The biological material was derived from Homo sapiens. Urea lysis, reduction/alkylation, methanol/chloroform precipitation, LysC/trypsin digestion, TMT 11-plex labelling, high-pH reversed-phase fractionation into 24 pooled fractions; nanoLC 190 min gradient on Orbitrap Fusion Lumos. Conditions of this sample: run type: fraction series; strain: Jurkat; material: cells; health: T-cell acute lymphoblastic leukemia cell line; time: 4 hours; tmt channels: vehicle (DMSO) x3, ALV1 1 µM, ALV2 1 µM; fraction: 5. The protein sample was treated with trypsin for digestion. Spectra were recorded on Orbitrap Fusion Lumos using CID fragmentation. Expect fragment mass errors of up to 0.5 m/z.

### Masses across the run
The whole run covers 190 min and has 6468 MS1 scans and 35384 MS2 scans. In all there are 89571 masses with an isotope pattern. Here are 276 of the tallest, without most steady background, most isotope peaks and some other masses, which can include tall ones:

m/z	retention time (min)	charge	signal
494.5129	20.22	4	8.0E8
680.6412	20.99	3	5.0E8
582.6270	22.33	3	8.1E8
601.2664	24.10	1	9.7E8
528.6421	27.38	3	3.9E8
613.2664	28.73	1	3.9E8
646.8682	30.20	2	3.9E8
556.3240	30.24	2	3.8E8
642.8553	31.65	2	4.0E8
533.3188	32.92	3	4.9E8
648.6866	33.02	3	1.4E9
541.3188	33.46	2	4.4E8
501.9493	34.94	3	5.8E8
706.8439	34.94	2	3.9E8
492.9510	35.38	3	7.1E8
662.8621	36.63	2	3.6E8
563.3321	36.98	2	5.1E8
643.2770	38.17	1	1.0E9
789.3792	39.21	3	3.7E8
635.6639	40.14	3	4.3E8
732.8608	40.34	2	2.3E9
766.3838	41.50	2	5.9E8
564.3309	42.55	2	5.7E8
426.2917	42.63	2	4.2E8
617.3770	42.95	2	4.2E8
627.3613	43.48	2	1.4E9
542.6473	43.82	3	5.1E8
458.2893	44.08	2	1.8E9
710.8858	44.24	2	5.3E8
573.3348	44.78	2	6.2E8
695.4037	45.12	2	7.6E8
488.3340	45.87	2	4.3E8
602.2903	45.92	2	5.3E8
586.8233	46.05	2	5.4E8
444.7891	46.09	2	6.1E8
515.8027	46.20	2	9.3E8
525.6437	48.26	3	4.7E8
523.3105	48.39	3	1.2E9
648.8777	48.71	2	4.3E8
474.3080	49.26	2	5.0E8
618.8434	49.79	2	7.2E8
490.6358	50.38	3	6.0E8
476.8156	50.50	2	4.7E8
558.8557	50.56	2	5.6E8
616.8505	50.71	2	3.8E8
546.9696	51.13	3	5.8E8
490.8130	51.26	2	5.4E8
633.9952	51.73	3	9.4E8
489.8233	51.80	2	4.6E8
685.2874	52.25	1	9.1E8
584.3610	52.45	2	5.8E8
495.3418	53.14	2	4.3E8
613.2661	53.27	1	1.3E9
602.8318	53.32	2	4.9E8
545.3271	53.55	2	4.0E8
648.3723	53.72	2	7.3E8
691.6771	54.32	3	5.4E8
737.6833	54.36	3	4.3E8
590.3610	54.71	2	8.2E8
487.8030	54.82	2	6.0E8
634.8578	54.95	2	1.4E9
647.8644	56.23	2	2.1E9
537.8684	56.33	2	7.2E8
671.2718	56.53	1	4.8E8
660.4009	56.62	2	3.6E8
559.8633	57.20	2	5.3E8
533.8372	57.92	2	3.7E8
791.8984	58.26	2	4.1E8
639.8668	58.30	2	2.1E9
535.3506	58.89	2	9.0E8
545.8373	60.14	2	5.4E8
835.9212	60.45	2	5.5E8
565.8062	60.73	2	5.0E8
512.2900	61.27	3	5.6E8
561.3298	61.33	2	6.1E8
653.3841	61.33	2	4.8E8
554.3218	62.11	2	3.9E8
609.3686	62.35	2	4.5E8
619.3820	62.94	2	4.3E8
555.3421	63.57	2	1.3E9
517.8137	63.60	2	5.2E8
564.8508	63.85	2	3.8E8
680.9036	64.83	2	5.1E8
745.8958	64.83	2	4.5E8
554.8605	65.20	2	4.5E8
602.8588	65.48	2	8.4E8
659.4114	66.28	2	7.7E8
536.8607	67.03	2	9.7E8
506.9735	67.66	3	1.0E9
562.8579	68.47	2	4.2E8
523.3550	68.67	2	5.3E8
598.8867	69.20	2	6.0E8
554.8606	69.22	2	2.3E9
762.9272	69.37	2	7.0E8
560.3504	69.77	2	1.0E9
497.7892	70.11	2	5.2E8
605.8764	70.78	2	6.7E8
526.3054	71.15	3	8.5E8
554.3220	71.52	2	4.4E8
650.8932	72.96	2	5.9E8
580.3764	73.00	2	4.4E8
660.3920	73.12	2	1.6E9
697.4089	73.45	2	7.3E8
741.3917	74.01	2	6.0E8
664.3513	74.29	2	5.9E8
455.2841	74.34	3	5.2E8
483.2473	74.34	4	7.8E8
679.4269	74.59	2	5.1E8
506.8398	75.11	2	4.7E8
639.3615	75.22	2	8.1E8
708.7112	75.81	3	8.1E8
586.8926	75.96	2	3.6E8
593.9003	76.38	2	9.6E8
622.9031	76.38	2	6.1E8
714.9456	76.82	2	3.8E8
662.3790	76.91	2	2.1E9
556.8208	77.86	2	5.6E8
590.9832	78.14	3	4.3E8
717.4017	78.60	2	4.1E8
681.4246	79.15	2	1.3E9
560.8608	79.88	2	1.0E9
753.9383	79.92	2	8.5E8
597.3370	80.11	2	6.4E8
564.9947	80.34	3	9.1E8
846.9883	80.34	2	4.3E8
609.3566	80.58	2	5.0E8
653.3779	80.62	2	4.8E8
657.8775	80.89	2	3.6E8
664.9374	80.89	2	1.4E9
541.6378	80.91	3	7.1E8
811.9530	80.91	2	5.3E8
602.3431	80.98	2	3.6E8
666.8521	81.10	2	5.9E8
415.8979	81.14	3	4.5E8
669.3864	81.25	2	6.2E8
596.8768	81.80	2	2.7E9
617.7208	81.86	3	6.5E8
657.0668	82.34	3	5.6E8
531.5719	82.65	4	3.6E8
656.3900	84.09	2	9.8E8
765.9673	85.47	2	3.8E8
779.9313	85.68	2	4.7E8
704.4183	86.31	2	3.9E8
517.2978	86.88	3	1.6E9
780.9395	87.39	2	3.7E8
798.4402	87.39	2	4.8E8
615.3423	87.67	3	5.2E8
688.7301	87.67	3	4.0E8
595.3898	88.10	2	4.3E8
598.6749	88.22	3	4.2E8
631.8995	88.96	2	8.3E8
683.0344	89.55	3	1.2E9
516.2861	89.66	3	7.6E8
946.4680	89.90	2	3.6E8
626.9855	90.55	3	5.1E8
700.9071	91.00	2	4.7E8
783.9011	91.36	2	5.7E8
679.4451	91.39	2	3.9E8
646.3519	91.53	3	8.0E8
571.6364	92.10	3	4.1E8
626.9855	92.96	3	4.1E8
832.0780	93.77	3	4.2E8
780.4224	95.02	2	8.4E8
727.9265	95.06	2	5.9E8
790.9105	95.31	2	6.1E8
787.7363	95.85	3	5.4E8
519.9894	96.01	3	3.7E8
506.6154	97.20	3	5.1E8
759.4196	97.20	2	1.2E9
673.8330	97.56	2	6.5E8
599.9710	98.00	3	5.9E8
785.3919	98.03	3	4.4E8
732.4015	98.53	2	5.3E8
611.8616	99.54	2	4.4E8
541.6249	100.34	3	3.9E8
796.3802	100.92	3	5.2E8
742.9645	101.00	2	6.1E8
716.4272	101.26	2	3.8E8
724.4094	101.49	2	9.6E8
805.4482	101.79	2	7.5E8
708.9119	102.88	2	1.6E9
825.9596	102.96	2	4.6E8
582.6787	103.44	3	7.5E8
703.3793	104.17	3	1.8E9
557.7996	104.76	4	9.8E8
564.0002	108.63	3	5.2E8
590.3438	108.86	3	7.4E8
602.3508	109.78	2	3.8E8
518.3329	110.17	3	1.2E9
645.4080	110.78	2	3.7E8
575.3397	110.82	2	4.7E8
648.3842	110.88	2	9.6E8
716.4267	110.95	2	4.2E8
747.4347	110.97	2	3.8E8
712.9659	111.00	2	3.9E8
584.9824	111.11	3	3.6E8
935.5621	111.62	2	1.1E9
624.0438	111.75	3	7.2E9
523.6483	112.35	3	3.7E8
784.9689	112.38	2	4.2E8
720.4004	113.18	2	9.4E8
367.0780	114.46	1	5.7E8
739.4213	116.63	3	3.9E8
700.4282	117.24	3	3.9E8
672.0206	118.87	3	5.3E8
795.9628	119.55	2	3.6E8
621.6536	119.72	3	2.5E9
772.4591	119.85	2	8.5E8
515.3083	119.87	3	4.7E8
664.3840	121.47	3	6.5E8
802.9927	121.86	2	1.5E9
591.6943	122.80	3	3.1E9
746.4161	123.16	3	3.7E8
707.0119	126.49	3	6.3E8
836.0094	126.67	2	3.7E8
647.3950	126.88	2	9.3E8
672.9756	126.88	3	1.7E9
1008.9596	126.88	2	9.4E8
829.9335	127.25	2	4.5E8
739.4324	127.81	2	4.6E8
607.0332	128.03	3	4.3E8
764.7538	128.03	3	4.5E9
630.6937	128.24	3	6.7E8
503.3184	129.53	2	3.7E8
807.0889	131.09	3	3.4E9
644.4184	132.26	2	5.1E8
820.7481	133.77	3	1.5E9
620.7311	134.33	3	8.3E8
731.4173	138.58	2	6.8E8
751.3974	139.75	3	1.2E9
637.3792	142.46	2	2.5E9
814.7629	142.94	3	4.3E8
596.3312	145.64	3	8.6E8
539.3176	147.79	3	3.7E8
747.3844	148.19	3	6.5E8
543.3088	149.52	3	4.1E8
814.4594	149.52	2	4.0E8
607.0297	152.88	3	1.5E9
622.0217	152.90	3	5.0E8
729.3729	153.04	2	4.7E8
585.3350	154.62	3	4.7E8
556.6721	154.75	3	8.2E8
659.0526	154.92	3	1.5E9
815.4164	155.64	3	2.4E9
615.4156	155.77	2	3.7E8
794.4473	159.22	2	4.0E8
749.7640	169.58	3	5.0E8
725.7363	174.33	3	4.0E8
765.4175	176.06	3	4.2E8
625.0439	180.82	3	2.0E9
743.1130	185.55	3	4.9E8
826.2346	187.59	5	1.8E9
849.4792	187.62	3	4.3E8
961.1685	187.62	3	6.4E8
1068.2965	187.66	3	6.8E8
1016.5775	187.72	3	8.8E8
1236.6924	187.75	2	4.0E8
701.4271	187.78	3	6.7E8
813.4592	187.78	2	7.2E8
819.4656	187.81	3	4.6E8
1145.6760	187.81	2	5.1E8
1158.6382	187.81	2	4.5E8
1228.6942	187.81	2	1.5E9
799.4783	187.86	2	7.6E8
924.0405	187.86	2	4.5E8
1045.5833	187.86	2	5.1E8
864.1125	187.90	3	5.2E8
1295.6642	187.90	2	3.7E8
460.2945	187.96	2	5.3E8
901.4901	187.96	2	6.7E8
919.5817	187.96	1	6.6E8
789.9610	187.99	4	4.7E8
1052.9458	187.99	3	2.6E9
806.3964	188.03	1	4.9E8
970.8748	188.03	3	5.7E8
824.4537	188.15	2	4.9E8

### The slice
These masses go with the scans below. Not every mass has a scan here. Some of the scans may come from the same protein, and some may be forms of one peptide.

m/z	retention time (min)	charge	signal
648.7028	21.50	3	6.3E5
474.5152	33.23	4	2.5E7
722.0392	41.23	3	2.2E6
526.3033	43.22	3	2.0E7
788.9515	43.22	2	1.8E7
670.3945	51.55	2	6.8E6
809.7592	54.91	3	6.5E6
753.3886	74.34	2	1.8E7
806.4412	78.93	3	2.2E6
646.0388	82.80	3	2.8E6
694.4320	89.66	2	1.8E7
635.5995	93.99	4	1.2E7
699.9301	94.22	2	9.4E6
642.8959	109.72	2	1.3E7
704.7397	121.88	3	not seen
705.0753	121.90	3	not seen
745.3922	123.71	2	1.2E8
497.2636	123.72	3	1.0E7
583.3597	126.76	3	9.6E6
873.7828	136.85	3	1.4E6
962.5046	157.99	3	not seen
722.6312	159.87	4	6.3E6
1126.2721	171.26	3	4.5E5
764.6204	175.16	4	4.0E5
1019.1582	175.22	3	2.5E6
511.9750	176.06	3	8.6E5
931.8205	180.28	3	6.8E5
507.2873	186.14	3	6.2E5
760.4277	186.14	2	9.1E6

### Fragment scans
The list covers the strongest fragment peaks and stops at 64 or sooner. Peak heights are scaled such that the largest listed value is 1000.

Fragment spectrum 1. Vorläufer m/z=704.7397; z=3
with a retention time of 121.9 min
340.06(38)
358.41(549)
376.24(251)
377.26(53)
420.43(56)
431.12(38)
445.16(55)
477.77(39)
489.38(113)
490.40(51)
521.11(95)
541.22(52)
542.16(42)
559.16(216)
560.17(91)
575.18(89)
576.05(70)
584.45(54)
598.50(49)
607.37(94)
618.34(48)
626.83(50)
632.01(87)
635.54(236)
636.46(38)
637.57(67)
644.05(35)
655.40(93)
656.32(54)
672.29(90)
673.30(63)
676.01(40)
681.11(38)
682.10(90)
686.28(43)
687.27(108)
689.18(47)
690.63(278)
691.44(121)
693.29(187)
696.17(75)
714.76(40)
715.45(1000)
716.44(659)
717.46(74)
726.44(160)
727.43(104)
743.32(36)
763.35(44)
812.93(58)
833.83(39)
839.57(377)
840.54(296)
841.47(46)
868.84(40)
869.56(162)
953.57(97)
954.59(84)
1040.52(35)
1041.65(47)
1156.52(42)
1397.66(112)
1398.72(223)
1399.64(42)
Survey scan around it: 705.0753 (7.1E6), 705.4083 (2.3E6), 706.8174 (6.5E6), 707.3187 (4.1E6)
Proposed peptide: [TMT6plex]-IIQAAINSDGGQPEIK[TMT6plex] [0.99]
Source protein: Histone-lysine N-methyltransferase 2A (KMT2A, Q03164)
Fragment annotation:
| m/z | ion |
|---|---|
| 358.41 | y4++ |
| 376.24 | y1+ |
| 377.26 | y1+ iso1 |
| 489.38 | y2+ |
| 521.11 | b8++ |
| 584.45 | b3+ |
| 618.34 | y3+ |
| 635.54 | b11++ |
| 655.40 | b4+ |
| 690.63 | b12-H2O++ |
| 715.45 | y4+ |
| 726.44 | b5+ |
| 839.57 | b6+ |
| 953.57 | b7+ |
| 1040.52 | b8+ |
| 1397.66 | b12+ |

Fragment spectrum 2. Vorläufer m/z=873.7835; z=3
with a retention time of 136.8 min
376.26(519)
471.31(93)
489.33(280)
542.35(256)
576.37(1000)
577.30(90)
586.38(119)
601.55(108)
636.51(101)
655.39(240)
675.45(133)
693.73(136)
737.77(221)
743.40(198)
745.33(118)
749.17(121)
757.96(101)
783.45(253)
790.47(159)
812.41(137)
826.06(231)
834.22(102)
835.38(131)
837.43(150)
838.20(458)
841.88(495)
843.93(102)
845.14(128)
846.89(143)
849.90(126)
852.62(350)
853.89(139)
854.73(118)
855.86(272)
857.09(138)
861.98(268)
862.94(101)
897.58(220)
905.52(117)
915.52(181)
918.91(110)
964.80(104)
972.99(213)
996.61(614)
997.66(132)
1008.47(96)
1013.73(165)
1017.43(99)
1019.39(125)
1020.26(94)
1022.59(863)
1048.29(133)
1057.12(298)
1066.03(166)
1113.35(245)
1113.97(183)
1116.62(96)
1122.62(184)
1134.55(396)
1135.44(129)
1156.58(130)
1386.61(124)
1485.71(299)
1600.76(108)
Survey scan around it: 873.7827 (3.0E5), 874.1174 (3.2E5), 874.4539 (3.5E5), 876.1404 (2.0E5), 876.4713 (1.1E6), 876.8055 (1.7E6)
Proposed peptide: [TMT6plex]-QLALQNVC[Carbamidomethyl]DDVDNDDVSLK[TMT6plex] [0.99]
Source protein: Alpha-ketoglutarate-dependent dioxygenase FTO (FTO, Q9C0B1)
Fragment annotation:
| m/z | ion |
|---|---|
| 376.26 | y1+ |
| 471.31 | b2+ |
| 489.33 | y2+ |
| 542.35 | b3+ |
| 576.37 | y3+ |
| 577.30 | y3+ iso1 |
| 636.51 | b9++ |
| 655.39 | b4+ |
| 675.45 | y4+ |
| 693.73 | b10++ |
| 743.40 | b11++ |
| 783.45 | b5+ |
| 790.47 | y5+ |
| 812.41 | y12++ |
| 861.98 | y13++ |
| 897.58 | b6+ |
| 905.52 | y6+ |
| 915.52 | b14++ |
| 918.91 | y14++ |
| 972.99 | b15++ |
| 996.61 | b7+ |
| 997.66 | b7+ iso1 |
| 1019.39 | y7+ |
| 1020.26 | y7+ iso1 |
| 1022.59 | b16++ |
| 1057.12 | b17-H2O++ |
| 1066.03 | b17++ or y17-H2O++ |
| 1122.62 | b18++ or y18-H2O++ |
| 1134.55 | y8+ |
| 1135.44 | y8+ iso1 |
| 1156.58 | b8+ |
| 1386.61 | b10+ |
| 1485.71 | b11+ |
| 1600.76 | b12+ |

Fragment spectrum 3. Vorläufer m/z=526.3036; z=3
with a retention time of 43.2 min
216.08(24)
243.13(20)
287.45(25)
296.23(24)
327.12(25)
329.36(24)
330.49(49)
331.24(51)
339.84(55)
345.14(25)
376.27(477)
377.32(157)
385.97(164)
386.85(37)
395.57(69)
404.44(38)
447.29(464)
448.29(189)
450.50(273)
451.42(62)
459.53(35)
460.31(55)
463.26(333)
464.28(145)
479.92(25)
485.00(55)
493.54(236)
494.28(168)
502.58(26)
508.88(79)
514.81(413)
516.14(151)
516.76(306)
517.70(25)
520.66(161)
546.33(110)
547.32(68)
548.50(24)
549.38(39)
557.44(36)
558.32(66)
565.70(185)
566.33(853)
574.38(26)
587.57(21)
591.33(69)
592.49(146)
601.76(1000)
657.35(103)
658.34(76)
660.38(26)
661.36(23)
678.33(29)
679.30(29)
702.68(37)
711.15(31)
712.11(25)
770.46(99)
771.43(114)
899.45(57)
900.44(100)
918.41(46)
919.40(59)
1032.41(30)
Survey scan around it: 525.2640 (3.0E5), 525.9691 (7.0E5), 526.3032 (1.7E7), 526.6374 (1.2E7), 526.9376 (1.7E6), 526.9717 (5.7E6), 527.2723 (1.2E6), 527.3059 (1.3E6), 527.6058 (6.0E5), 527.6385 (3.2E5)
Proposed peptide: [TMT6plex]-ENLAIESQSK[TMT6plex] [0.99]
Source protein: Centromere protein U (CENPU, Q71F23)
Fragment annotation:
| m/z | ion |
|---|---|
| 331.24 | a1+ |
| 376.27 | y1+ |
| 377.32 | y1+ iso1 |
| 385.97 | b5++ |
| 404.44 | y5++ |
| 450.50 | b6++ |
| 463.26 | y2+ |
| 493.54 | b7++ |
| 520.66 | precursor-H2O+++ |
| 574.38 | y3-NH3+ |
| 591.33 | y3+ |
| 592.49 | b9-H2O++ |
| 601.76 | b9++ |
| 657.35 | b4+ |
| 660.38 | y4-H2O+ |
| 678.33 | y4+ |
| 770.46 | b5+ |
| 899.45 | b6+ |

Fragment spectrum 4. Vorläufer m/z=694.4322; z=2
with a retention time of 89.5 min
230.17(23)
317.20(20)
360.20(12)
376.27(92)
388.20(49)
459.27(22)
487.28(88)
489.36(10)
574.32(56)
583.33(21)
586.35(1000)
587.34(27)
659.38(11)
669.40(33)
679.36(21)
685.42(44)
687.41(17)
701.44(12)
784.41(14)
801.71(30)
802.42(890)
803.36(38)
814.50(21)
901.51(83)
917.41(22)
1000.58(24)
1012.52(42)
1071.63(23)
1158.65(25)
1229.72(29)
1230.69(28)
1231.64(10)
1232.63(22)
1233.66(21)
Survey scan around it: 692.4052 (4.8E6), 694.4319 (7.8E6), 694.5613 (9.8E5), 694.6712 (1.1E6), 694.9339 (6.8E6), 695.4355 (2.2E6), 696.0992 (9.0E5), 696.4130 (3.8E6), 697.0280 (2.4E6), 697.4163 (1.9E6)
Proposed peptide: [TMT6plex]-SAVSLDPIK[TMT6plex] [0.99]
Source protein: Serine-threonine kinase receptor-associated protein (STRAP, Q9Y3F4)
Fragment annotation:
| m/z | ion |
|---|---|
| 317.20 | b1+ |
| 360.20 | a2+ |
| 376.27 | y1+ |
| 388.20 | b2+ |
| 459.27 | a3+ |
| 487.28 | b3+ |
| 489.36 | y2+ |
| 574.32 | b4+ |
| 586.35 | y3+ |
| 587.34 | y3+ iso1 |
| 669.40 | b5-H2O+ |
| 685.42 | precursor-H2O++ |
| 687.41 | b5+ |
| 701.44 | y4+ |
| 784.41 | b6-H2O+ |
| 802.42 | b6+ |
| 803.36 | b6+ iso1 |
| 814.50 | y5+ |
| 901.51 | y6+ |
| 1000.58 | y7+ |
| 1012.52 | b8+ |
| 1071.63 | y8+ |

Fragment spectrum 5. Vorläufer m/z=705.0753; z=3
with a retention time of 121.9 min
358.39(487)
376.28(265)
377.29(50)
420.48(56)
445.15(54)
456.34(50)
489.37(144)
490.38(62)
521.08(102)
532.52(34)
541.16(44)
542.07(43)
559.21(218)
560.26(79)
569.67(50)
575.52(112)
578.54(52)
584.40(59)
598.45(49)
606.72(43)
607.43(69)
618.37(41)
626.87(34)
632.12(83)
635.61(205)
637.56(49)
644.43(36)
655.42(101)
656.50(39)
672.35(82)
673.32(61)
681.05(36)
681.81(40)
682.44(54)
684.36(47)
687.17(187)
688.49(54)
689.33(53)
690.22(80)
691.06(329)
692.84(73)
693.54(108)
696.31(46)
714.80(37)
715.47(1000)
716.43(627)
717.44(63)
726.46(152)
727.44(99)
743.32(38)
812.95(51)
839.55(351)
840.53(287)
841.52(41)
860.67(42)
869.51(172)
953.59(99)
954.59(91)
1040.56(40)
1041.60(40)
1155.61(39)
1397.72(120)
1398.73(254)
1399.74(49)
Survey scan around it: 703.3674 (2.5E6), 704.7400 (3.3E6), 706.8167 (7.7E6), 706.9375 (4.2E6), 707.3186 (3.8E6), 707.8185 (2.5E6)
Proposed peptide: [TMT6plex]-IIQAAINSDGGQPEIK[TMT6plex] as its M+1 isotope [0.98]
Source protein: Histone-lysine N-methyltransferase 2A (KMT2A, Q03164)
Fragment annotation:
| m/z | ion |
|---|---|
| 358.39 | y4++ |
| 376.28 | y1+ |
| 377.29 | y1+ iso1 |
| 456.34 | b2+ |
| 489.37 | y2+ |
| 490.38 | y2+ iso1 |
| 521.08 | b8++ |
| 578.54 | b9++ |
| 584.40 | b3+ |
| 618.37 | y3+ |
| 635.61 | b11++ |
| 655.42 | b4+ |
| 656.50 | b4+ iso1 |
| 715.47 | y4+ |
| 726.46 | b5+ |
| 839.55 | b6+ |
| 953.59 | b7+ |
| 1040.56 | b8+ |
| 1155.61 | b9+ |
| 1397.72 | b12+ |

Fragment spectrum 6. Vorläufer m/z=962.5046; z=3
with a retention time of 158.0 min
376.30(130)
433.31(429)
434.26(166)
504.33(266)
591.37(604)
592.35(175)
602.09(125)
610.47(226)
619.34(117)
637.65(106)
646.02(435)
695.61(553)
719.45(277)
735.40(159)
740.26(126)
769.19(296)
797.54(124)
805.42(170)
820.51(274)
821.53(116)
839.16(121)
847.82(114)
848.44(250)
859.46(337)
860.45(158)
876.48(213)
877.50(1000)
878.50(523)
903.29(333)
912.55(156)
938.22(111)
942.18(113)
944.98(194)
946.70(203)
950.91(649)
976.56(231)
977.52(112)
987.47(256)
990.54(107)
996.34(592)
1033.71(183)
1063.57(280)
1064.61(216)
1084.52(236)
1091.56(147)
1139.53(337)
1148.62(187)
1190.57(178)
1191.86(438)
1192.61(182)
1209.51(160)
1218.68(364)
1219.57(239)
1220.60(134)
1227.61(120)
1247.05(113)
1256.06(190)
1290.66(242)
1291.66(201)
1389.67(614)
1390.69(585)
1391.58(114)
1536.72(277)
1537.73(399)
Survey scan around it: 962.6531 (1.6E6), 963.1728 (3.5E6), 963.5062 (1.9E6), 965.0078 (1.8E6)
Proposed peptide: [TMT6plex]-NFQWANTGAAVFGTQSVGTQSAGK[TMT6plex] [0.99]
Source protein: E3 SUMO-protein ligase RanBP2 (RANBP2, P49792)
Fragment annotation:
| m/z | ion |
|---|---|
| 376.30 | y1+ |
| 433.31 | y2+ |
| 434.26 | y2+ iso1 |
| 504.33 | y3+ |
| 591.37 | y4+ |
| 592.35 | y4+ iso1 |
| 610.47 | b9++ |
| 619.34 | b3+ |
| 646.02 | b10++ |
| 695.61 | b11++ |
| 719.45 | y5+ |
| 769.19 | b12++ |
| 797.54 | b13++ |
| 805.42 | b4+ |
| 820.51 | y6+ |
| 821.53 | y6+ iso1 |
| 839.16 | b14-H2O++ |
| 847.82 | b14++ |
| 859.46 | b5-NH3+ or y7-H2O+ |
| 876.48 | b5+ |
| 877.50 | y7+ |
| 878.50 | y7+ iso1 |
| 946.70 | b16-H2O++ |
| 976.56 | y8+ |
| 977.52 | y8+ iso1 |
| 990.54 | b6+ |
| 1033.71 | b18++ |
| 1063.57 | y9+ |
| 1064.61 | y9+ iso1 |
| 1084.52 | b19++ |
| 1091.56 | b7+ |
| 1148.62 | b8+ |
| 1191.86 | b21++ |
| 1290.66 | b10+ |
| 1291.66 | b10+ iso1 |
| 1389.67 | b11+ |
| 1390.69 | b11+ iso1 |
| 1536.72 | b12+ |

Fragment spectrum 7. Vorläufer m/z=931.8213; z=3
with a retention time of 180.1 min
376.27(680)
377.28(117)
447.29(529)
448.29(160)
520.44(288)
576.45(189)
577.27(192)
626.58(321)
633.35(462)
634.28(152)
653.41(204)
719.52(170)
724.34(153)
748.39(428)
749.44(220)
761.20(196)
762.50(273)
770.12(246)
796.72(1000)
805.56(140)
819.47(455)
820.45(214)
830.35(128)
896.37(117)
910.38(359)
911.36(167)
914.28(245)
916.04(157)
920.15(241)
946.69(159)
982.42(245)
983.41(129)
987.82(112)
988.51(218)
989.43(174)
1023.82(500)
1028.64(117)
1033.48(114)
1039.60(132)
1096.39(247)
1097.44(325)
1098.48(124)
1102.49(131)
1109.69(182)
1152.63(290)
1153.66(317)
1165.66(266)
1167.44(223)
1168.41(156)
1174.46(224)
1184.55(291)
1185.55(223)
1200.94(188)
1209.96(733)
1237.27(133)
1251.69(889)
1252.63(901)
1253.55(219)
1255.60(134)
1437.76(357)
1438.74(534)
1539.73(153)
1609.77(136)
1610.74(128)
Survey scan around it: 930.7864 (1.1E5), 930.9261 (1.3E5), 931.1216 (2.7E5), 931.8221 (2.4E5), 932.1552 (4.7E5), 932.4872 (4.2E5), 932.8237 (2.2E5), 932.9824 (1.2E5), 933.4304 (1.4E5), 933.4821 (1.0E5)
Proposed peptide: [TMT6plex]-PLNVSNNALVWTASDYADGEAK[TMT6plex] [0.99]
Source protein: E3 SUMO-protein ligase RanBP2 (RANBP2, P49792)
Fragment annotation:
| m/z | ion |
|---|---|
| 376.27 | y1+ |
| 377.28 | y1+ iso1 |
| 447.29 | y2+ |
| 448.29 | y2+ iso1 |
| 520.44 | b8++ |
| 576.45 | y3+ |
| 626.58 | b10++ |
| 633.35 | y4+ |
| 634.28 | y4+ iso1 |
| 653.41 | b4+ |
| 719.52 | b11++ |
| 748.39 | y5+ |
| 749.44 | y5+ iso1 |
| 770.12 | b12++ |
| 796.72 | b13-H2O++ |
| 805.56 | b13++ |
| 819.47 | y6+ |
| 820.45 | y6+ iso1 |
| 982.42 | y7+ |
| 983.41 | y7+ iso1 |
| 1023.82 | b17++ |
| 1039.60 | b8+ |
| 1097.44 | y8+ |
| 1098.48 | y8+ iso1 |
| 1109.69 | b19++ |
| 1152.63 | b9+ |
| 1184.55 | y9+ |
| 1185.55 | y9+ iso1 |
| 1209.96 | b21++ |
| 1251.69 | b10+ |
| 1255.60 | y10+ |
| 1437.76 | b11+ |
| 1609.77 | b13+ |
| 1610.74 | b13+ iso1 |

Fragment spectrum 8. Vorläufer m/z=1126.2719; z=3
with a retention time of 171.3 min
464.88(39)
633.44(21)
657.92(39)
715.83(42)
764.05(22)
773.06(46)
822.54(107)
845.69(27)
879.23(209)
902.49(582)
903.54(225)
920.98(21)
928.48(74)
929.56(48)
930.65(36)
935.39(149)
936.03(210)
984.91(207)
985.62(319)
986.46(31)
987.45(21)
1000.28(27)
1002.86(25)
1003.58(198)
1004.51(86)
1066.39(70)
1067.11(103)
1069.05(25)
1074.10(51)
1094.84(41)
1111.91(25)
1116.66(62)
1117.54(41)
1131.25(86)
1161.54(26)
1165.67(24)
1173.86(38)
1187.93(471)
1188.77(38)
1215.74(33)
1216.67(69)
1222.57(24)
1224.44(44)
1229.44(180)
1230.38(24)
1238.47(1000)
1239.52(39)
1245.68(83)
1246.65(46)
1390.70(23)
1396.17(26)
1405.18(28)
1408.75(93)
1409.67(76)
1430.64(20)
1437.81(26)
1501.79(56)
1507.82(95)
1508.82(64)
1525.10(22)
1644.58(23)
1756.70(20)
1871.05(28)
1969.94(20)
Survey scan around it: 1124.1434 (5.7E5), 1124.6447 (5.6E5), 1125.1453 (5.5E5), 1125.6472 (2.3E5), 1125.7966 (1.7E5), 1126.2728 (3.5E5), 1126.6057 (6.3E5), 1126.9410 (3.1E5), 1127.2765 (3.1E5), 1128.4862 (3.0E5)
Proposed peptide: [TMT6plex]-K[TMT6plex]PEDSPSDDDVLIVYELTPTAEQK[TMT6plex] [0.99]
Source protein: E3 SUMO-protein ligase RanBP2 (RANBP2, P49792)
Fragment annotation:
| m/z | ion |
|---|---|
| 464.88 | b4++ |
| 633.44 | y3+ |
| 657.92 | b8++ |
| 773.06 | b10++ |
| 822.54 | b11++ |
| 879.23 | b12++ |
| 902.49 | y6+ |
| 903.54 | y6+ iso1 |
| 928.48 | b4+ |
| 929.56 | b4+ iso1 |
| 935.39 | b13++ |
| 984.91 | b14++ |
| 1003.58 | y7+ |
| 1004.51 | y7+ iso1 |
| 1116.66 | y8+ |
| 1117.54 | y8+ iso1 |
| 1131.25 | b16++ |
| 1187.93 | b17++ |
| 1229.44 | b18-H2O++ or b18-NH3++ |
| 1238.47 | b18++ |
| 1245.68 | y9+ |
| 1246.65 | y9+ iso1 |
| 1390.70 | y10-H2O+ |
| 1396.17 | y23++ |
| 1408.75 | y10+ |
| 1409.67 | y10+ iso1 |
| 1507.82 | y11+ |
| 1508.82 | y11+ iso1 |

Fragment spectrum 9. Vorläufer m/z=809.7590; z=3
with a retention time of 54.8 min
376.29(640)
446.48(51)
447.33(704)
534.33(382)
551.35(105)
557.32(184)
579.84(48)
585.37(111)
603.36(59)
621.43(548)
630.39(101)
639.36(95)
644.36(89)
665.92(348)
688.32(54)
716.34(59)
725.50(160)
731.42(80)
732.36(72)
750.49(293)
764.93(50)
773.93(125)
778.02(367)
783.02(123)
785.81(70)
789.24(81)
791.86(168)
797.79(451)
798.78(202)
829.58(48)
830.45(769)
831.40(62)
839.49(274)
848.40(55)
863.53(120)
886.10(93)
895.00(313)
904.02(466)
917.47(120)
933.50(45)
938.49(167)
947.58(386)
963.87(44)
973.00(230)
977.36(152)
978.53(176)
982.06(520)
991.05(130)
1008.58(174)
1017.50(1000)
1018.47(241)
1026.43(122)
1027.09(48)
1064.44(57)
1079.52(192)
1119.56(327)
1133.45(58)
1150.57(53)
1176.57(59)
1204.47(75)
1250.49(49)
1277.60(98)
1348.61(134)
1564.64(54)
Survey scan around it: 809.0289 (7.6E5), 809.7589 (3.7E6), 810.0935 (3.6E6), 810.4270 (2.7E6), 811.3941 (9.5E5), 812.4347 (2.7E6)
Proposed peptide: [TMT6plex]-NNVSSVSTTGTATDLESSAK[TMT6plex] [0.99]
Source protein: Histone-lysine N-methyltransferase 2A (KMT2A, Q03164)
Fragment annotation:
| m/z | ion |
|---|---|
| 376.29 | y1+ |
| 447.33 | y2+ |
| 534.33 | y3+ |
| 557.32 | b3+ |
| 579.84 | b10-H2O++ |
| 603.36 | y4-H2O+ |
| 621.43 | y4+ |
| 630.39 | b11-H2O++ |
| 639.36 | b11++ |
| 644.36 | b4+ |
| 665.92 | b12-H2O++ |
| 716.34 | b13-H2O++ |
| 725.50 | b13++ |
| 731.42 | b5+ |
| 750.49 | y5+ |
| 773.93 | b14-H2O++ |
| 783.02 | b14++ |
| 830.45 | b6+ |
| 831.40 | b6+ iso1 |
| 839.49 | b15++ |
| 863.53 | y6+ |
| 895.00 | b16-H2O++ |
| 904.02 | b16++ |
| 917.47 | b7+ |
| 938.49 | b17-H2O++ |
| 947.58 | b17++ |
| 978.53 | y7+ |
| 982.06 | b18-H2O++ |
| 991.05 | b18++ |
| 1017.50 | b19-H2O++ |
| 1026.43 | b19++ |
| 1079.52 | y8+ |
| 1119.56 | b9+ |
| 1150.57 | y9+ |
| 1176.57 | b10+ |
| 1277.60 | b11+ |
| 1348.61 | b12+ |
| 1564.64 | b14+ |

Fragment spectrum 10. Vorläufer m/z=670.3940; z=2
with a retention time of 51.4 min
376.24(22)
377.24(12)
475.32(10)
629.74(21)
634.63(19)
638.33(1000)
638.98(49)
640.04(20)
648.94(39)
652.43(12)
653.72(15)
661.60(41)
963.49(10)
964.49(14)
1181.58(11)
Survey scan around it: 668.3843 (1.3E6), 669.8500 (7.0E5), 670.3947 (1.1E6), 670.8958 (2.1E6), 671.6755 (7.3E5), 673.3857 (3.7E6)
Proposed peptide: [TMT6plex]-FNQM[Oxidation]VVK[TMT6plex] [0.80] or [TMT6plex]-FC[Carbamidomethyl]SQLVK[TMT6plex] [0.05]
Another sequence also explains some of the peaks.
Source protein: Rho-associated protein kinase 1 (ROCK1, Q13464), if the peptide is right
Fragment annotation (best match):
| m/z | ion |
|---|---|
| 376.24 | y1+ |
| 475.32 | y2+ |
| 661.60 | precursor-H2O++ |
| 964.49 | b6+ |

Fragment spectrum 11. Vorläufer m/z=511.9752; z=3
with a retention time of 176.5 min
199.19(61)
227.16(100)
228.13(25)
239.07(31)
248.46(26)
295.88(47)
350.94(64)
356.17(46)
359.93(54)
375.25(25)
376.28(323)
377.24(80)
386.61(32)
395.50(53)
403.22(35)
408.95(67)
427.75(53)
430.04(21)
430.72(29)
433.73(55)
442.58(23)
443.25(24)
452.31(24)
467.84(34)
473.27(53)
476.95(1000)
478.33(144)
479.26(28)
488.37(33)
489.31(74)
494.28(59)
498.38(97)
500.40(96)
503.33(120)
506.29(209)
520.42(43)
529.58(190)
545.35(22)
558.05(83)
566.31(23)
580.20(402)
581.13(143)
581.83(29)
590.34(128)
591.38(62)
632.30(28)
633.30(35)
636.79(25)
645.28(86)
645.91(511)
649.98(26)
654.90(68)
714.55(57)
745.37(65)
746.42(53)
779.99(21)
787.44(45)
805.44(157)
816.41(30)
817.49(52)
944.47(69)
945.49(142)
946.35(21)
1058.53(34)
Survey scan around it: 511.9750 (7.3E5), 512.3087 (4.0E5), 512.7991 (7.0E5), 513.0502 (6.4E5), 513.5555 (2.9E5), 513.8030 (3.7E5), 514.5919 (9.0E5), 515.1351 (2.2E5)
Proposed peptide: LLEFELAQLTK[TMT6plex] [0.99]
Source protein: Rho-associated protein kinase 1 (ROCK1, Q13464)
Fragment annotation:
| m/z | ion |
|---|---|
| 199.19 | a2+ |
| 227.16 | b2+ |
| 356.17 | b3+ |
| 376.28 | y1+ |
| 377.24 | y1+ iso1 |
| 503.33 | b4+ |
| 506.29 | precursor-H2O+++ |
| 529.58 | b9++ |
| 580.20 | b10++ |
| 590.34 | y3+ |
| 591.38 | y3+ iso1 |
| 632.30 | b5+ |
| 645.28 | y9-H2O++ |
| 745.37 | b6+ |
| 816.41 | b7+ |
| 944.47 | b8+ |

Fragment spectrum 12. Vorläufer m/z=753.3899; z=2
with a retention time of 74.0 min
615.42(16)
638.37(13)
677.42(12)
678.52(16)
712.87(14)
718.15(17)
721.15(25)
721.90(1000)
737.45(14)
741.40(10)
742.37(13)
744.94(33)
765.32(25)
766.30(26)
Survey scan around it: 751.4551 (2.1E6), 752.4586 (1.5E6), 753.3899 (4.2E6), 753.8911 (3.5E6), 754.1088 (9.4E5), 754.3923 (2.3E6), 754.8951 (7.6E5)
Proposed peptide: [TMT6plex]-SGFEDM[Oxidation]FAK[TMT6plex] [0.60]
Source protein: E3 SUMO-protein ligase RanBP2 (RANBP2, P49792), if the peptide is right
Fragment annotation:
| m/z | ion |
|---|---|
| 765.32 | b5+ |

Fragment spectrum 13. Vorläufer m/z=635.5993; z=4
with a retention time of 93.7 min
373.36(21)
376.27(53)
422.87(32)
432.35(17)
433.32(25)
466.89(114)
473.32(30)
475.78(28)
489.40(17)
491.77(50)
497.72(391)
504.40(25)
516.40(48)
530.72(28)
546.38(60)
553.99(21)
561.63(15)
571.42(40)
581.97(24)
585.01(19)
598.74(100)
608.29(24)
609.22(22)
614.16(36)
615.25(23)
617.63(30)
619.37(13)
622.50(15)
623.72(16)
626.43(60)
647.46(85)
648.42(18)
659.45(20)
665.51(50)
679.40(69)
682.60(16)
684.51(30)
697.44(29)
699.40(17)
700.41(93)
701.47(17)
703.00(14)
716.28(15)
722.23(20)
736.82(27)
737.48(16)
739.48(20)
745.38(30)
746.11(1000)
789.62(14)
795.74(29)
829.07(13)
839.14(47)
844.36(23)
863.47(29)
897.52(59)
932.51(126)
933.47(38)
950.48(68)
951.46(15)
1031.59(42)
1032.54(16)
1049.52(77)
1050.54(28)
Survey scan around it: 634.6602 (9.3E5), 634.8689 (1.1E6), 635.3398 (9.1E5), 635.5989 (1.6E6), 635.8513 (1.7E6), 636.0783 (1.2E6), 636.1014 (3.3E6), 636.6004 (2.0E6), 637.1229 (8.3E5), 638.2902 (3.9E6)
Proposed peptide: [TMT6plex]-VLEEYSVPC[Carbamidomethyl]AHAAHVTGLK[TMT6plex] [0.99]
Source protein: tRNA (34-2'-O)-methyltransferase regulator WDR6 (WDR6, Q9NNW5)
Fragment annotation:
| m/z | ion |
|---|---|
| 376.27 | y1+ |
| 466.89 | b6-H2O++ |
| 497.72 | y12+++ |
| 546.38 | y3+ |
| 571.42 | b3+ |
| 581.97 | y9++ |
| 598.74 | b14+++ |
| 647.46 | y4+ |
| 648.42 | y4+ iso1 |
| 697.44 | y11++ |
| 700.41 | b4+ |
| 701.47 | b4+ iso1 |
| 746.11 | y12++ |
| 839.14 | y14++ |
| 863.47 | b5+ |
| 897.52 | b14++ |
| 932.51 | b6-H2O+ |
| 933.47 | b6-H2O+ iso1 |
| 950.48 | b6+ |
| 951.46 | b6+ iso1 |
| 1031.59 | b7-H2O+ |
| 1032.54 | b7-H2O+ iso1 |

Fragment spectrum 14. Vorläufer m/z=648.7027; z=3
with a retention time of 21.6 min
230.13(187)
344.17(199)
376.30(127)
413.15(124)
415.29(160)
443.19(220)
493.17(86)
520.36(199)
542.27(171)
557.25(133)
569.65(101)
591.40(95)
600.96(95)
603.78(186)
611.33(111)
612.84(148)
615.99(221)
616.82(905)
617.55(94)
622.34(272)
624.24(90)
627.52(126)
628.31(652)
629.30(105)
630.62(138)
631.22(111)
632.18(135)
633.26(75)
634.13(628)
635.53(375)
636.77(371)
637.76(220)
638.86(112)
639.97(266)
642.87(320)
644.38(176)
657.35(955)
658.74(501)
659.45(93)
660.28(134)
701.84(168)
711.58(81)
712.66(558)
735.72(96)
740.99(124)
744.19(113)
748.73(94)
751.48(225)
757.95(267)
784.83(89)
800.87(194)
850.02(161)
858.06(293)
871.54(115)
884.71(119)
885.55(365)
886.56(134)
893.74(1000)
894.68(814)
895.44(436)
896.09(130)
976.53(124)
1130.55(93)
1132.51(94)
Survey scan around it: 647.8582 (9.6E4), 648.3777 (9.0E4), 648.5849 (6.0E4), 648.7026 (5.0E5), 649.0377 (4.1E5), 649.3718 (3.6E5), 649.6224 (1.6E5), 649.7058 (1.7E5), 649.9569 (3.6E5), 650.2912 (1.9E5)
Proposed peptide: [TMT6plex]-NVVDSSQK[TMT6plex]PTPSAR [0.99]
Source protein: Histone-lysine N-methyltransferase 2A (KMT2A, Q03164)
Fragment annotation:
| m/z | ion |
|---|---|
| 344.17 | b1+ |
| 413.15 | y4-NH3+ |
| 415.29 | a2+ |
| 443.19 | b2+ |
| 493.17 | y7++ |
| 542.27 | b3+ |
| 557.25 | y8++ |
| 600.96 | y9++ |
| 611.33 | y6-NH3+ |
| 628.31 | y6+ |
| 629.30 | y6+ iso1 |
| 642.87 | precursor-H2O+++ |
| 644.38 | y10++ |
| 657.35 | b4+ |
| 658.74 | b8++ |
| 701.84 | y11++ |
| 744.19 | b5+ |
| 751.48 | y12++ |
| 757.95 | b10++ |
| 800.87 | y13++ |
| 850.02 | b12++ |
| 885.55 | b13++ |

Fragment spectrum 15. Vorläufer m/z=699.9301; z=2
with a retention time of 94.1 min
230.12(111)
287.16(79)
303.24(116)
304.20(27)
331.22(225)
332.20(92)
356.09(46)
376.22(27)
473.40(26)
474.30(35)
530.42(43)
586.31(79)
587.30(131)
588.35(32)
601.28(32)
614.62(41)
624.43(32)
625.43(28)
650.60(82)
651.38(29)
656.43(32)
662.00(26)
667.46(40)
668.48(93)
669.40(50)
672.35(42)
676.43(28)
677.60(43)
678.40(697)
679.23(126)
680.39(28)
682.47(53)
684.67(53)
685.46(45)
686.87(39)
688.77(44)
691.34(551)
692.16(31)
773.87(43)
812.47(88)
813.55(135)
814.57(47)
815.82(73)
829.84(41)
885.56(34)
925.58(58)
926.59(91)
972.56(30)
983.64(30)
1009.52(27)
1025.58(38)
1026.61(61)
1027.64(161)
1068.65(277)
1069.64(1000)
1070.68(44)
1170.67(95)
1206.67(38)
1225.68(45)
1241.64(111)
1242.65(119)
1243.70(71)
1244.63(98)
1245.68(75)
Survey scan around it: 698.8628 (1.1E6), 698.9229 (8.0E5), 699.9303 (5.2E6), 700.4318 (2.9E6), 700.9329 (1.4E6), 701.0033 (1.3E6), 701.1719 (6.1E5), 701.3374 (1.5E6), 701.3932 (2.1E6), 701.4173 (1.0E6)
Proposed peptide: [TMT6plex]-TPSALILTPTR [0.99]
Source protein: Probable ATP-dependent RNA helicase DDX59 (DDX59, Q5T1V6)
Fragment annotation:
| m/z | ion |
|---|---|
| 303.24 | a1+ |
| 331.22 | b1+ |
| 356.09 | y3-NH3+ |
| 474.30 | y4+ |
| 586.31 | b4+ |
| 587.30 | y5+ |
| 588.35 | y5+ iso1 |
| 691.34 | precursor-H2O++ |
| 812.47 | b6+ |
| 813.55 | y7+ |
| 814.57 | y7+ iso1 |
| 925.58 | b7+ |
| 1026.61 | b8+ |
| 1068.65 | y10+ |
| 1206.67 | b10-H2O+ |

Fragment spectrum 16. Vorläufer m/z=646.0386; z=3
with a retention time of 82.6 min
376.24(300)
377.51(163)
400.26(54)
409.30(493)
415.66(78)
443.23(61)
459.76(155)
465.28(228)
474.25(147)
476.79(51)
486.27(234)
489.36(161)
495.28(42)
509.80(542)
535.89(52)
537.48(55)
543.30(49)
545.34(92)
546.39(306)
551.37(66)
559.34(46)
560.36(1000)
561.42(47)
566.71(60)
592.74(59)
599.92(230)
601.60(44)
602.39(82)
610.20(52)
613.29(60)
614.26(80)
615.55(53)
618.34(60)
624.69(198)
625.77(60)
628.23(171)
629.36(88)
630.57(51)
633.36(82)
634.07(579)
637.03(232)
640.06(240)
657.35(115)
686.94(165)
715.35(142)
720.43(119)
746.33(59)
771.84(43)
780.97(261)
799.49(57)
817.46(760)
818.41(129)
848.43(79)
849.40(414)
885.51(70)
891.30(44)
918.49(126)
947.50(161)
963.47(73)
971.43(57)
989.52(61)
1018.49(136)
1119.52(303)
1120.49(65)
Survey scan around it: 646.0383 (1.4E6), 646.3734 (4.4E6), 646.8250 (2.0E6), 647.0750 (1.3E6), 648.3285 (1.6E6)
Proposed peptide: [TMT6plex]-TDLSTTVATPSSGLK[TMT6plex] [0.99]
Source protein: Histone-lysine N-methyltransferase 2A (KMT2A, Q03164)
Fragment annotation:
| m/z | ion |
|---|---|
| 376.24 | y1+ |
| 409.30 | y6++ |
| 459.76 | y7++ |
| 465.28 | b7-H2O++ |
| 474.25 | b7++ |
| 486.27 | y8-H2O++ |
| 489.36 | y2+ |
| 495.28 | y8++ |
| 509.80 | b8++ |
| 546.39 | y3+ |
| 559.34 | b3+ |
| 560.36 | b9++ |
| 599.92 | b10-H2O++ |
| 618.34 | a4+ |
| 628.23 | b4-H2O+ |
| 629.36 | b4-H2O+ iso1 |
| 633.36 | y4+ |
| 637.03 | y11-H2O++ |
| 640.06 | precursor-H2O+++ |
| 686.94 | b12-H2O++ |
| 715.35 | b13-H2O++ |
| 720.43 | y5+ |
| 771.84 | b14-H2O++ |
| 780.97 | b14++ |
| 799.49 | y6-H2O+ |
| 817.46 | y6+ |
| 818.41 | y6+ iso1 |
| 848.43 | b6+ |
| 918.49 | y7+ |
| 947.50 | b7+ |
| 989.52 | y8+ |
| 1018.49 | b8+ |
| 1119.52 | b9+ |
| 1120.49 | b9+ iso1 |

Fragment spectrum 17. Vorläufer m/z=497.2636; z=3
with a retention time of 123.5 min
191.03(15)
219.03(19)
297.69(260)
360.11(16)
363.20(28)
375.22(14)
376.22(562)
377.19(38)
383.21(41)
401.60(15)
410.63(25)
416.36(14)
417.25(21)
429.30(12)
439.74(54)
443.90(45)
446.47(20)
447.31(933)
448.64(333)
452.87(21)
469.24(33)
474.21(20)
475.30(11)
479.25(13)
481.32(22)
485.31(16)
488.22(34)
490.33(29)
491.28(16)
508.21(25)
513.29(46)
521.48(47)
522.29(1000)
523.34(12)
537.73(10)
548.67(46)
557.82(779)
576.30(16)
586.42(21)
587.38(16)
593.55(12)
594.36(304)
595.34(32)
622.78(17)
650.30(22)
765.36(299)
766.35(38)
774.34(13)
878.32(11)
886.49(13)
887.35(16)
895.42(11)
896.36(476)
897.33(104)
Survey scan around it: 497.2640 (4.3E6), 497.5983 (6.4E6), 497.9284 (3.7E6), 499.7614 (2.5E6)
Proposed peptide: [TMT6plex]-SGFEDMFAK[TMT6plex] [0.99]
Source protein: E3 SUMO-protein ligase RanBP2 (RANBP2, P49792)
Fragment annotation:
| m/z | ion |
|---|---|
| 297.69 | y3++ |
| 363.20 | y4++ |
| 376.22 | y1+ |
| 377.19 | y1+ iso1 |
| 383.21 | b5++ |
| 439.74 | b6-H2O++ |
| 447.31 | y2+ |
| 448.64 | b6++ |
| 513.29 | b7-H2O++ |
| 522.29 | b7++ |
| 557.82 | b8++ |
| 594.36 | y3+ |
| 595.34 | y3+ iso1 |
| 650.30 | b4+ |
| 765.36 | b5+ |
| 766.35 | b5+ iso1 |
| 896.36 | b6+ |
| 897.33 | b6+ iso1 |

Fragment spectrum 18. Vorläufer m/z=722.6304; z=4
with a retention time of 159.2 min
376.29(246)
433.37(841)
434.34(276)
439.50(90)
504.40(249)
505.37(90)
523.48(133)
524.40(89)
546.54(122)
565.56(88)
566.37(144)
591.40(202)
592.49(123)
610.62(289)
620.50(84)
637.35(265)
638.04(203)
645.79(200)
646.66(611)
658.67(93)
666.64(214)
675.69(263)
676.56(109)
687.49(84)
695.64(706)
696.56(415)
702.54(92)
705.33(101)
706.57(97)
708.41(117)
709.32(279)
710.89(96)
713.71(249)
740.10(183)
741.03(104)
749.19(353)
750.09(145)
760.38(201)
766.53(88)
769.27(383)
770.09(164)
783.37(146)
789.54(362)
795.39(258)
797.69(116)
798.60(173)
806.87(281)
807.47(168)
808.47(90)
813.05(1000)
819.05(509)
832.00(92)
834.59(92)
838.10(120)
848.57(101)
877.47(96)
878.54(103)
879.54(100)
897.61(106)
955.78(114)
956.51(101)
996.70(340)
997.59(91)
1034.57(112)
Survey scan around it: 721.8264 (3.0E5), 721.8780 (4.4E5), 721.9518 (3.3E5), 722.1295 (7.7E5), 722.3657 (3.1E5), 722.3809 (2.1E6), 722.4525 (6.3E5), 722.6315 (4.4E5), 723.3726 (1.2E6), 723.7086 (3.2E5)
Proposed peptide: [TMT6plex]-NFQWANTGAAVFGTQSVGTQSAGK[TMT6plex] as its M+2 isotope [0.80] or [TMT6plex]-N[Deamidated]FQWANTGAAVFGTQSVGTQSAGK[TMT6plex] as its M+1 isotope [0.05]
The extra dalton could be deamidation or an isotope peak.
Source protein: E3 SUMO-protein ligase RanBP2 (RANBP2, P49792)
Fragment annotation (best match):
| m/z | ion |
|---|---|
| 376.29 | y1+ |
| 433.37 | y2+ |
| 434.34 | y2+ iso1 |
| 504.40 | y3+ |
| 505.37 | y3+ iso1 |
| 591.40 | y4+ or a3+ |
| 675.69 | y12++ |
| 695.64 | b11++ |
| 749.19 | y13++ |
| 769.27 | b12++ |
| 797.69 | b13++ |
| 798.60 | y14++ |
| 877.47 | y7+ |
| 955.78 | b16++ |

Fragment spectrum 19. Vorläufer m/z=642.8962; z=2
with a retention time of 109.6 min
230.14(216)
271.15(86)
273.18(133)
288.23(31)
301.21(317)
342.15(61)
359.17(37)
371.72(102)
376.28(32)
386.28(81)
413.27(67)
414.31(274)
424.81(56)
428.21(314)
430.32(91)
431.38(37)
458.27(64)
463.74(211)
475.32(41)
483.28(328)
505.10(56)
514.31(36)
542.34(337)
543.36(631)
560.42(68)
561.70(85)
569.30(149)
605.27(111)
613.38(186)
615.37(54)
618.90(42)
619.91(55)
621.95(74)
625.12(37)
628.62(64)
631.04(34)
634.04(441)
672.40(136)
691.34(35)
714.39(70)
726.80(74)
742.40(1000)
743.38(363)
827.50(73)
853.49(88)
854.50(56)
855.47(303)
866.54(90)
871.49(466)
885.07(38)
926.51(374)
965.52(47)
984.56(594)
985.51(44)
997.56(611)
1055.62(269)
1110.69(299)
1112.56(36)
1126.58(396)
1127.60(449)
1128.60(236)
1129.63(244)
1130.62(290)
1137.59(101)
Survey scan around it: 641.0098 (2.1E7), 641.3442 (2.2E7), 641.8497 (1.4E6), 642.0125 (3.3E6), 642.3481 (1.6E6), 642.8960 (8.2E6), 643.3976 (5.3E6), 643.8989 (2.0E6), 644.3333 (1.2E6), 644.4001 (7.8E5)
Proposed peptide: [TMT6plex]-ALQAEIAALR [0.99]
Source protein: Centromere protein P (CENPP, Q6IPU0)
Fragment annotation:
| m/z | ion |
|---|---|
| 271.15 | y2-NH3+ |
| 273.18 | a1+ |
| 288.23 | y2+ |
| 301.21 | b1+ |
| 342.15 | y3-NH3+ |
| 359.17 | y3+ |
| 386.28 | a2+ |
| 413.27 | y4-NH3+ |
| 414.31 | b2+ |
| 430.32 | y4+ |
| 431.38 | y4+ iso1 |
| 514.31 | a3+ |
| 542.34 | b3+ |
| 543.36 | y5+ |
| 613.38 | b4+ |
| 634.04 | precursor-H2O++ |
| 672.40 | y6+ |
| 714.39 | a5+ |
| 742.40 | b5+ |
| 827.50 | a6+ |
| 853.49 | y8-H2O+ |
| 855.47 | b6+ |
| 871.49 | y8+ |
| 926.51 | b7+ |
| 984.56 | y9+ |
| 985.51 | y9+ iso1 |
| 997.56 | b8+ |
| 1110.69 | b9+ |

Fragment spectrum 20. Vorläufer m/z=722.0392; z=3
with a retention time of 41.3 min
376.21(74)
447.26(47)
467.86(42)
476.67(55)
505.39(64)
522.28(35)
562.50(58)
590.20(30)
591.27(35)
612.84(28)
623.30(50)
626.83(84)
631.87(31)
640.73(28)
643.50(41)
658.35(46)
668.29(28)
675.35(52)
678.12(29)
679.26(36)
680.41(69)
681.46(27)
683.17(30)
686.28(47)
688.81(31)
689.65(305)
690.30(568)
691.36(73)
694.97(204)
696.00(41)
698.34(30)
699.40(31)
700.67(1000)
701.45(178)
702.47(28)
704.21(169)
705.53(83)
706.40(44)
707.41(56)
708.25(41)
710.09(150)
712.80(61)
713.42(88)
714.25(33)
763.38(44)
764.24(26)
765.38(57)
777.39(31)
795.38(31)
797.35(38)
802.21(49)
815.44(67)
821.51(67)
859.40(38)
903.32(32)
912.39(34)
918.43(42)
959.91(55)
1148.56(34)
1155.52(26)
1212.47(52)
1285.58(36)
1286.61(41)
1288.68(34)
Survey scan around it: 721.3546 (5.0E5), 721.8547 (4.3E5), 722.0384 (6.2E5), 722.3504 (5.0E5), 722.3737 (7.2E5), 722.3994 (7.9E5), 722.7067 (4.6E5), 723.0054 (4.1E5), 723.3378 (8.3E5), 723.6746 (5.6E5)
Proposed peptide: [TMT6plex]-VAVTGGTHGNEM[Oxidation]SGVYLAR [0.99]
Source protein: N-acyl-aromatic-L-amino acid amidohydrolase (carboxylate-forming) (ACY3, Q96HD9)
Fragment annotation:
| m/z | ion |
|---|---|
| 522.28 | y4+ |
| 626.83 | b11++ |
| 675.35 | y12++ |
| 700.67 | b12++ |
| 765.38 | y7+ |
| 815.44 | b7+ |
| 912.39 | y8+ |
| 918.43 | y18++ |
| 959.91 | b17++ |
| 1155.52 | y10+ |
| 1212.47 | y11+ |

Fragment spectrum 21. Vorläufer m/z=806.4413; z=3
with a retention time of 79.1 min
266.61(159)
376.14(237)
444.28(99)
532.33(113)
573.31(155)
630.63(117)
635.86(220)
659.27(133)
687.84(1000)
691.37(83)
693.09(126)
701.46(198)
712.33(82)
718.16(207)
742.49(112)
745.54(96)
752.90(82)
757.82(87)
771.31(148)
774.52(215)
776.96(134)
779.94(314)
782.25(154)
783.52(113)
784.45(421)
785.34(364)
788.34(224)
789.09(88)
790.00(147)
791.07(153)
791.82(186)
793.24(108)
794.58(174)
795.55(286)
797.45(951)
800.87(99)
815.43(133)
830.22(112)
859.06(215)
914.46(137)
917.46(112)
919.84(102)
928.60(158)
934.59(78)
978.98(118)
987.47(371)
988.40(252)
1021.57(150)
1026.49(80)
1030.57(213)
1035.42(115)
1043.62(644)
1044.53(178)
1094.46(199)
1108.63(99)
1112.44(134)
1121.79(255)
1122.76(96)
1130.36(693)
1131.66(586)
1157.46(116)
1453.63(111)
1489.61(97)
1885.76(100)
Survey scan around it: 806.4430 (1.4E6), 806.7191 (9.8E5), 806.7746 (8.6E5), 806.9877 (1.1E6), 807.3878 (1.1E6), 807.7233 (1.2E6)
Proposed peptide: [TMT6plex]-TIEQNIN[Deamidated]NLNVSEADRK[TMT6plex] [0.99]
Source protein: Condensin complex subunit 2 (NCAPH, Q15003)
Fragment annotation:
| m/z | ion |
|---|---|
| 266.61 | y2++ |
| 376.14 | y1+ |
| 444.28 | b2+ |
| 532.33 | y2+ |
| 573.31 | b3+ |
| 635.86 | b9++ |
| 687.84 | y10++ |
| 693.09 | b10++ |
| 701.46 | b4+ |
| 718.16 | y4+ |
| 742.49 | b11++ |
| 745.54 | y11++ |
| 776.96 | b12-H2O++ |
| 797.45 | b5-H2O+ |
| 815.43 | b5+ |
| 859.06 | y13++ |
| 917.46 | y6-NH3+ |
| 928.60 | b6+ |
| 987.47 | y15++ |
| 1021.57 | b16++ |
| 1026.49 | b7-NH3+ |
| 1043.62 | b7+ |
| 1044.53 | b7+ iso1 |
| 1157.46 | b8+ |
| 1489.61 | y11+ |
| 1885.76 | b15+ |

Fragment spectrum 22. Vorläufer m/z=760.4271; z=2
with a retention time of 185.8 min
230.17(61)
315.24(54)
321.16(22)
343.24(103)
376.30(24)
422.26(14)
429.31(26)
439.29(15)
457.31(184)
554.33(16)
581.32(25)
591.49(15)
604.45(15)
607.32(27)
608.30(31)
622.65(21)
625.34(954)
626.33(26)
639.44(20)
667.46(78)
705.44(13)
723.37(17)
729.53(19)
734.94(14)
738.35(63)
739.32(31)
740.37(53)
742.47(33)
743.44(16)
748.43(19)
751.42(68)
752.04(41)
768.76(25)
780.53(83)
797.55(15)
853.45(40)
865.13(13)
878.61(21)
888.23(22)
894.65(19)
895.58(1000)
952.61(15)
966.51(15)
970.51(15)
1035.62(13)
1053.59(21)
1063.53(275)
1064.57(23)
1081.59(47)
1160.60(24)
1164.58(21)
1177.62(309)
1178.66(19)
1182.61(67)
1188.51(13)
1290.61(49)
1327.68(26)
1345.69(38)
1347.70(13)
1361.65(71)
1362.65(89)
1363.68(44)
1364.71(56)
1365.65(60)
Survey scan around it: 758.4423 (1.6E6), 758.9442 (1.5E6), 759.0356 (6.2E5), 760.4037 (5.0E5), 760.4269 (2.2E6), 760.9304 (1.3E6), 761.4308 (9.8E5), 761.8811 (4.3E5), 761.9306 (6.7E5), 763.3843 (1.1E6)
Proposed peptide: [TMT6plex]-INPLLDWTYR [0.99]
Source protein: FAD synthase (FLAD1, Q8NFF5)
Fragment annotation:
| m/z | ion |
|---|---|
| 315.24 | a1+ |
| 321.16 | y2-NH3+ |
| 343.24 | b1+ |
| 429.31 | a2+ |
| 457.31 | b2+ |
| 554.33 | b3+ |
| 607.32 | y4-H2O+ |
| 608.30 | y4-NH3+ |
| 625.34 | y4+ |
| 626.33 | y4+ iso1 |
| 639.44 | a4+ |
| 667.46 | b4+ |
| 740.37 | y5+ |
| 751.42 | precursor-H2O++ |
| 780.53 | b5+ |
| 853.45 | y6+ |
| 878.61 | b6-NH3+ |
| 895.58 | b6+ |
| 1053.59 | a7+ |
| 1063.53 | y8+ |
| 1081.59 | b7+ |
| 1160.60 | y9-NH3+ |
| 1164.58 | b8-H2O+ |
| 1177.62 | y9+ |
| 1178.66 | y9+ iso1 |
| 1182.61 | b8+ |
| 1327.68 | b9-H2O+ |
| 1345.69 | b9+ |

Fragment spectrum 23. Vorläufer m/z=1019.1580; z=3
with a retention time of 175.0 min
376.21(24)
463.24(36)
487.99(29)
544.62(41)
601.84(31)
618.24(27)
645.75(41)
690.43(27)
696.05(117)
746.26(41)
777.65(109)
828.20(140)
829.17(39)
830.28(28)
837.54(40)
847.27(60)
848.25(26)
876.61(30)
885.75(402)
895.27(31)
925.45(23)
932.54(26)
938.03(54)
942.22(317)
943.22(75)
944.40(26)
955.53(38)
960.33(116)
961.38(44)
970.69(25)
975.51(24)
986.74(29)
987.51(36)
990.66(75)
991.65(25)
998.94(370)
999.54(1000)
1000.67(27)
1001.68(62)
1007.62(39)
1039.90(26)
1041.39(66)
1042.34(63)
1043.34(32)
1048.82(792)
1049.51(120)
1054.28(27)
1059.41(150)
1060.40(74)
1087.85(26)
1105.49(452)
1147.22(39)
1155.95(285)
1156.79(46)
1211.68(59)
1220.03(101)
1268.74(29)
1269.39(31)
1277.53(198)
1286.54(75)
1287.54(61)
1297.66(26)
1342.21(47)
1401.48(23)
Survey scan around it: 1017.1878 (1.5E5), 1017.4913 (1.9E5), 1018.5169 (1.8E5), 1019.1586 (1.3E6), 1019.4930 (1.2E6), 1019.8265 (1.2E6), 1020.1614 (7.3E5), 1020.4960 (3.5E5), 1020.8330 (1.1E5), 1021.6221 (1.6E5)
Proposed peptide: DEEEDQTLVNLDTYTSDLHFQVSK[TMT6plex] [0.99]
Source protein: Heterogeneous nuclear ribonucleoprotein U-like protein 2 (HNRNPUL2, Q1KMD3)
Fragment annotation:
| m/z | ion |
|---|---|
| 376.21 | y1+ |
| 463.24 | y2+ |
| 618.24 | b5+ |
| 690.43 | y4+ |
| 696.05 | y10++ |
| 746.26 | b6+ |
| 777.65 | y11++ |
| 828.20 | y12++ |
| 837.54 | y5+ |
| 847.27 | b7+ |
| 848.25 | b7+ iso1 |
| 885.75 | y13++ |
| 942.22 | y14++ |
| 960.33 | b8+ |
| 961.38 | b8+ iso1 |
| 998.94 | y15++ |
| 1048.82 | y16++ |
| 1059.41 | b9+ |
| 1060.40 | b9+ iso1 |
| 1105.49 | y17++ |
| 1155.95 | y18++ |
| 1220.03 | y19++ |
| 1277.53 | y20++ |
| 1286.54 | b11+ |
| 1287.54 | b11+ iso1 |
| 1401.48 | b12+ |

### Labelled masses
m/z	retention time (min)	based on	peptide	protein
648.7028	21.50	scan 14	[TMT6plex]-NVVDSSQK[TMT6plex]PTPSAR	KMT2A
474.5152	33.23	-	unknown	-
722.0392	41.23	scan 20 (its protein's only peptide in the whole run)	[TMT6plex]-VAVTGGTHGNEM[Oxidation]SGVYLAR	ACY3 (rests on one peptide)
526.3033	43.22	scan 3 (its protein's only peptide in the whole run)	[TMT6plex]-ENLAIESQSK[TMT6plex]	CENPU (rests on one peptide)
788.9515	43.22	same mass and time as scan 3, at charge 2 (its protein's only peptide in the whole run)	[TMT6plex]-ENLAIESQSK[TMT6plex]	CENPU (rests on one peptide)
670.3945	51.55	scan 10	[TMT6plex]-FNQM[Oxidation]VVK[TMT6plex] (uncertain)	ROCK1, if the peptide is right
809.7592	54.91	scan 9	[TMT6plex]-NNVSSVSTTGTATDLESSAK[TMT6plex]	KMT2A
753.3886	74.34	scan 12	[TMT6plex]-SGFEDM[Oxidation]FAK[TMT6plex] (uncertain)	RANBP2, if the peptide is right
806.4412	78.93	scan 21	[TMT6plex]-TIEQNIN[Deamidated]NLNVSEADRK[TMT6plex]	NCAPH
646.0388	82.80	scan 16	[TMT6plex]-TDLSTTVATPSSGLK[TMT6plex]	KMT2A
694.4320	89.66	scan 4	[TMT6plex]-SAVSLDPIK[TMT6plex]	STRAP
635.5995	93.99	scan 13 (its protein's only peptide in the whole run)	[TMT6plex]-VLEEYSVPC[Carbamidomethyl]AHAAHVTGLK[TMT6plex]	WDR6 (rests on one peptide)
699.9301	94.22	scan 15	[TMT6plex]-TPSALILTPTR	DDX59
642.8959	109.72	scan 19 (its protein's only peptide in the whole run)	[TMT6plex]-ALQAEIAALR	CENPP (rests on one peptide)
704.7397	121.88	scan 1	[TMT6plex]-IIQAAINSDGGQPEIK[TMT6plex]	KMT2A
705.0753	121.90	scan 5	[TMT6plex]-IIQAAINSDGGQPEIK[TMT6plex] as its M+1 isotope	KMT2A
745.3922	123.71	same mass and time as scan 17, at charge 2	[TMT6plex]-SGFEDMFAK[TMT6plex]	RANBP2
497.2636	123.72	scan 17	[TMT6plex]-SGFEDMFAK[TMT6plex]	RANBP2
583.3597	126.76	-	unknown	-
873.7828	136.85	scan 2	[TMT6plex]-QLALQNVC[Carbamidomethyl]DDVDNDDVSLK[TMT6plex]	FTO
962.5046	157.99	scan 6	[TMT6plex]-NFQWANTGAAVFGTQSVGTQSAGK[TMT6plex]	RANBP2
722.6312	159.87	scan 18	[TMT6plex]-NFQWANTGAAVFGTQSVGTQSAGK[TMT6plex] as its M+2 isotope (uncertain)	RANBP2
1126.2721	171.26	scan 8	[TMT6plex]-K[TMT6plex]PEDSPSDDDVLIVYELTPTAEQK[TMT6plex]	RANBP2
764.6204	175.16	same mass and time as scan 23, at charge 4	DEEEDQTLVNLDTYTSDLHFQVSK[TMT6plex]	HNRNPUL2
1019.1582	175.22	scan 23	DEEEDQTLVNLDTYTSDLHFQVSK[TMT6plex]	HNRNPUL2
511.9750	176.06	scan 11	LLEFELAQLTK[TMT6plex]	ROCK1
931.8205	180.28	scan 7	[TMT6plex]-PLNVSNNALVWTASDYADGEAK[TMT6plex]	RANBP2
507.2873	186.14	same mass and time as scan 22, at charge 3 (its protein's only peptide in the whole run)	[TMT6plex]-INPLLDWTYR	FLAD1 (rests on one peptide)
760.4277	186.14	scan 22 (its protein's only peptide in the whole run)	[TMT6plex]-INPLLDWTYR	FLAD1 (rests on one peptide)

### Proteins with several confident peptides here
- Scans 1, 5, 9, 14 and 16: 4 peptides of Histone-lysine N-methyltransferase 2A (KMT2A, Q03164). These scans cover residues 1236-1249, 1733-1748, 2222-2241 and 3205-3219 of its 3969 residues.
- Scans 6, 7, 8, 17 and 18: 4 peptides of E3 SUMO-protein ligase RanBP2 (RANBP2, P49792). These scans cover residues 1534-1542, 2622-2645, 2869-2892 and 2995-3016 of its 3224 residues. Scan 12 may belong here too.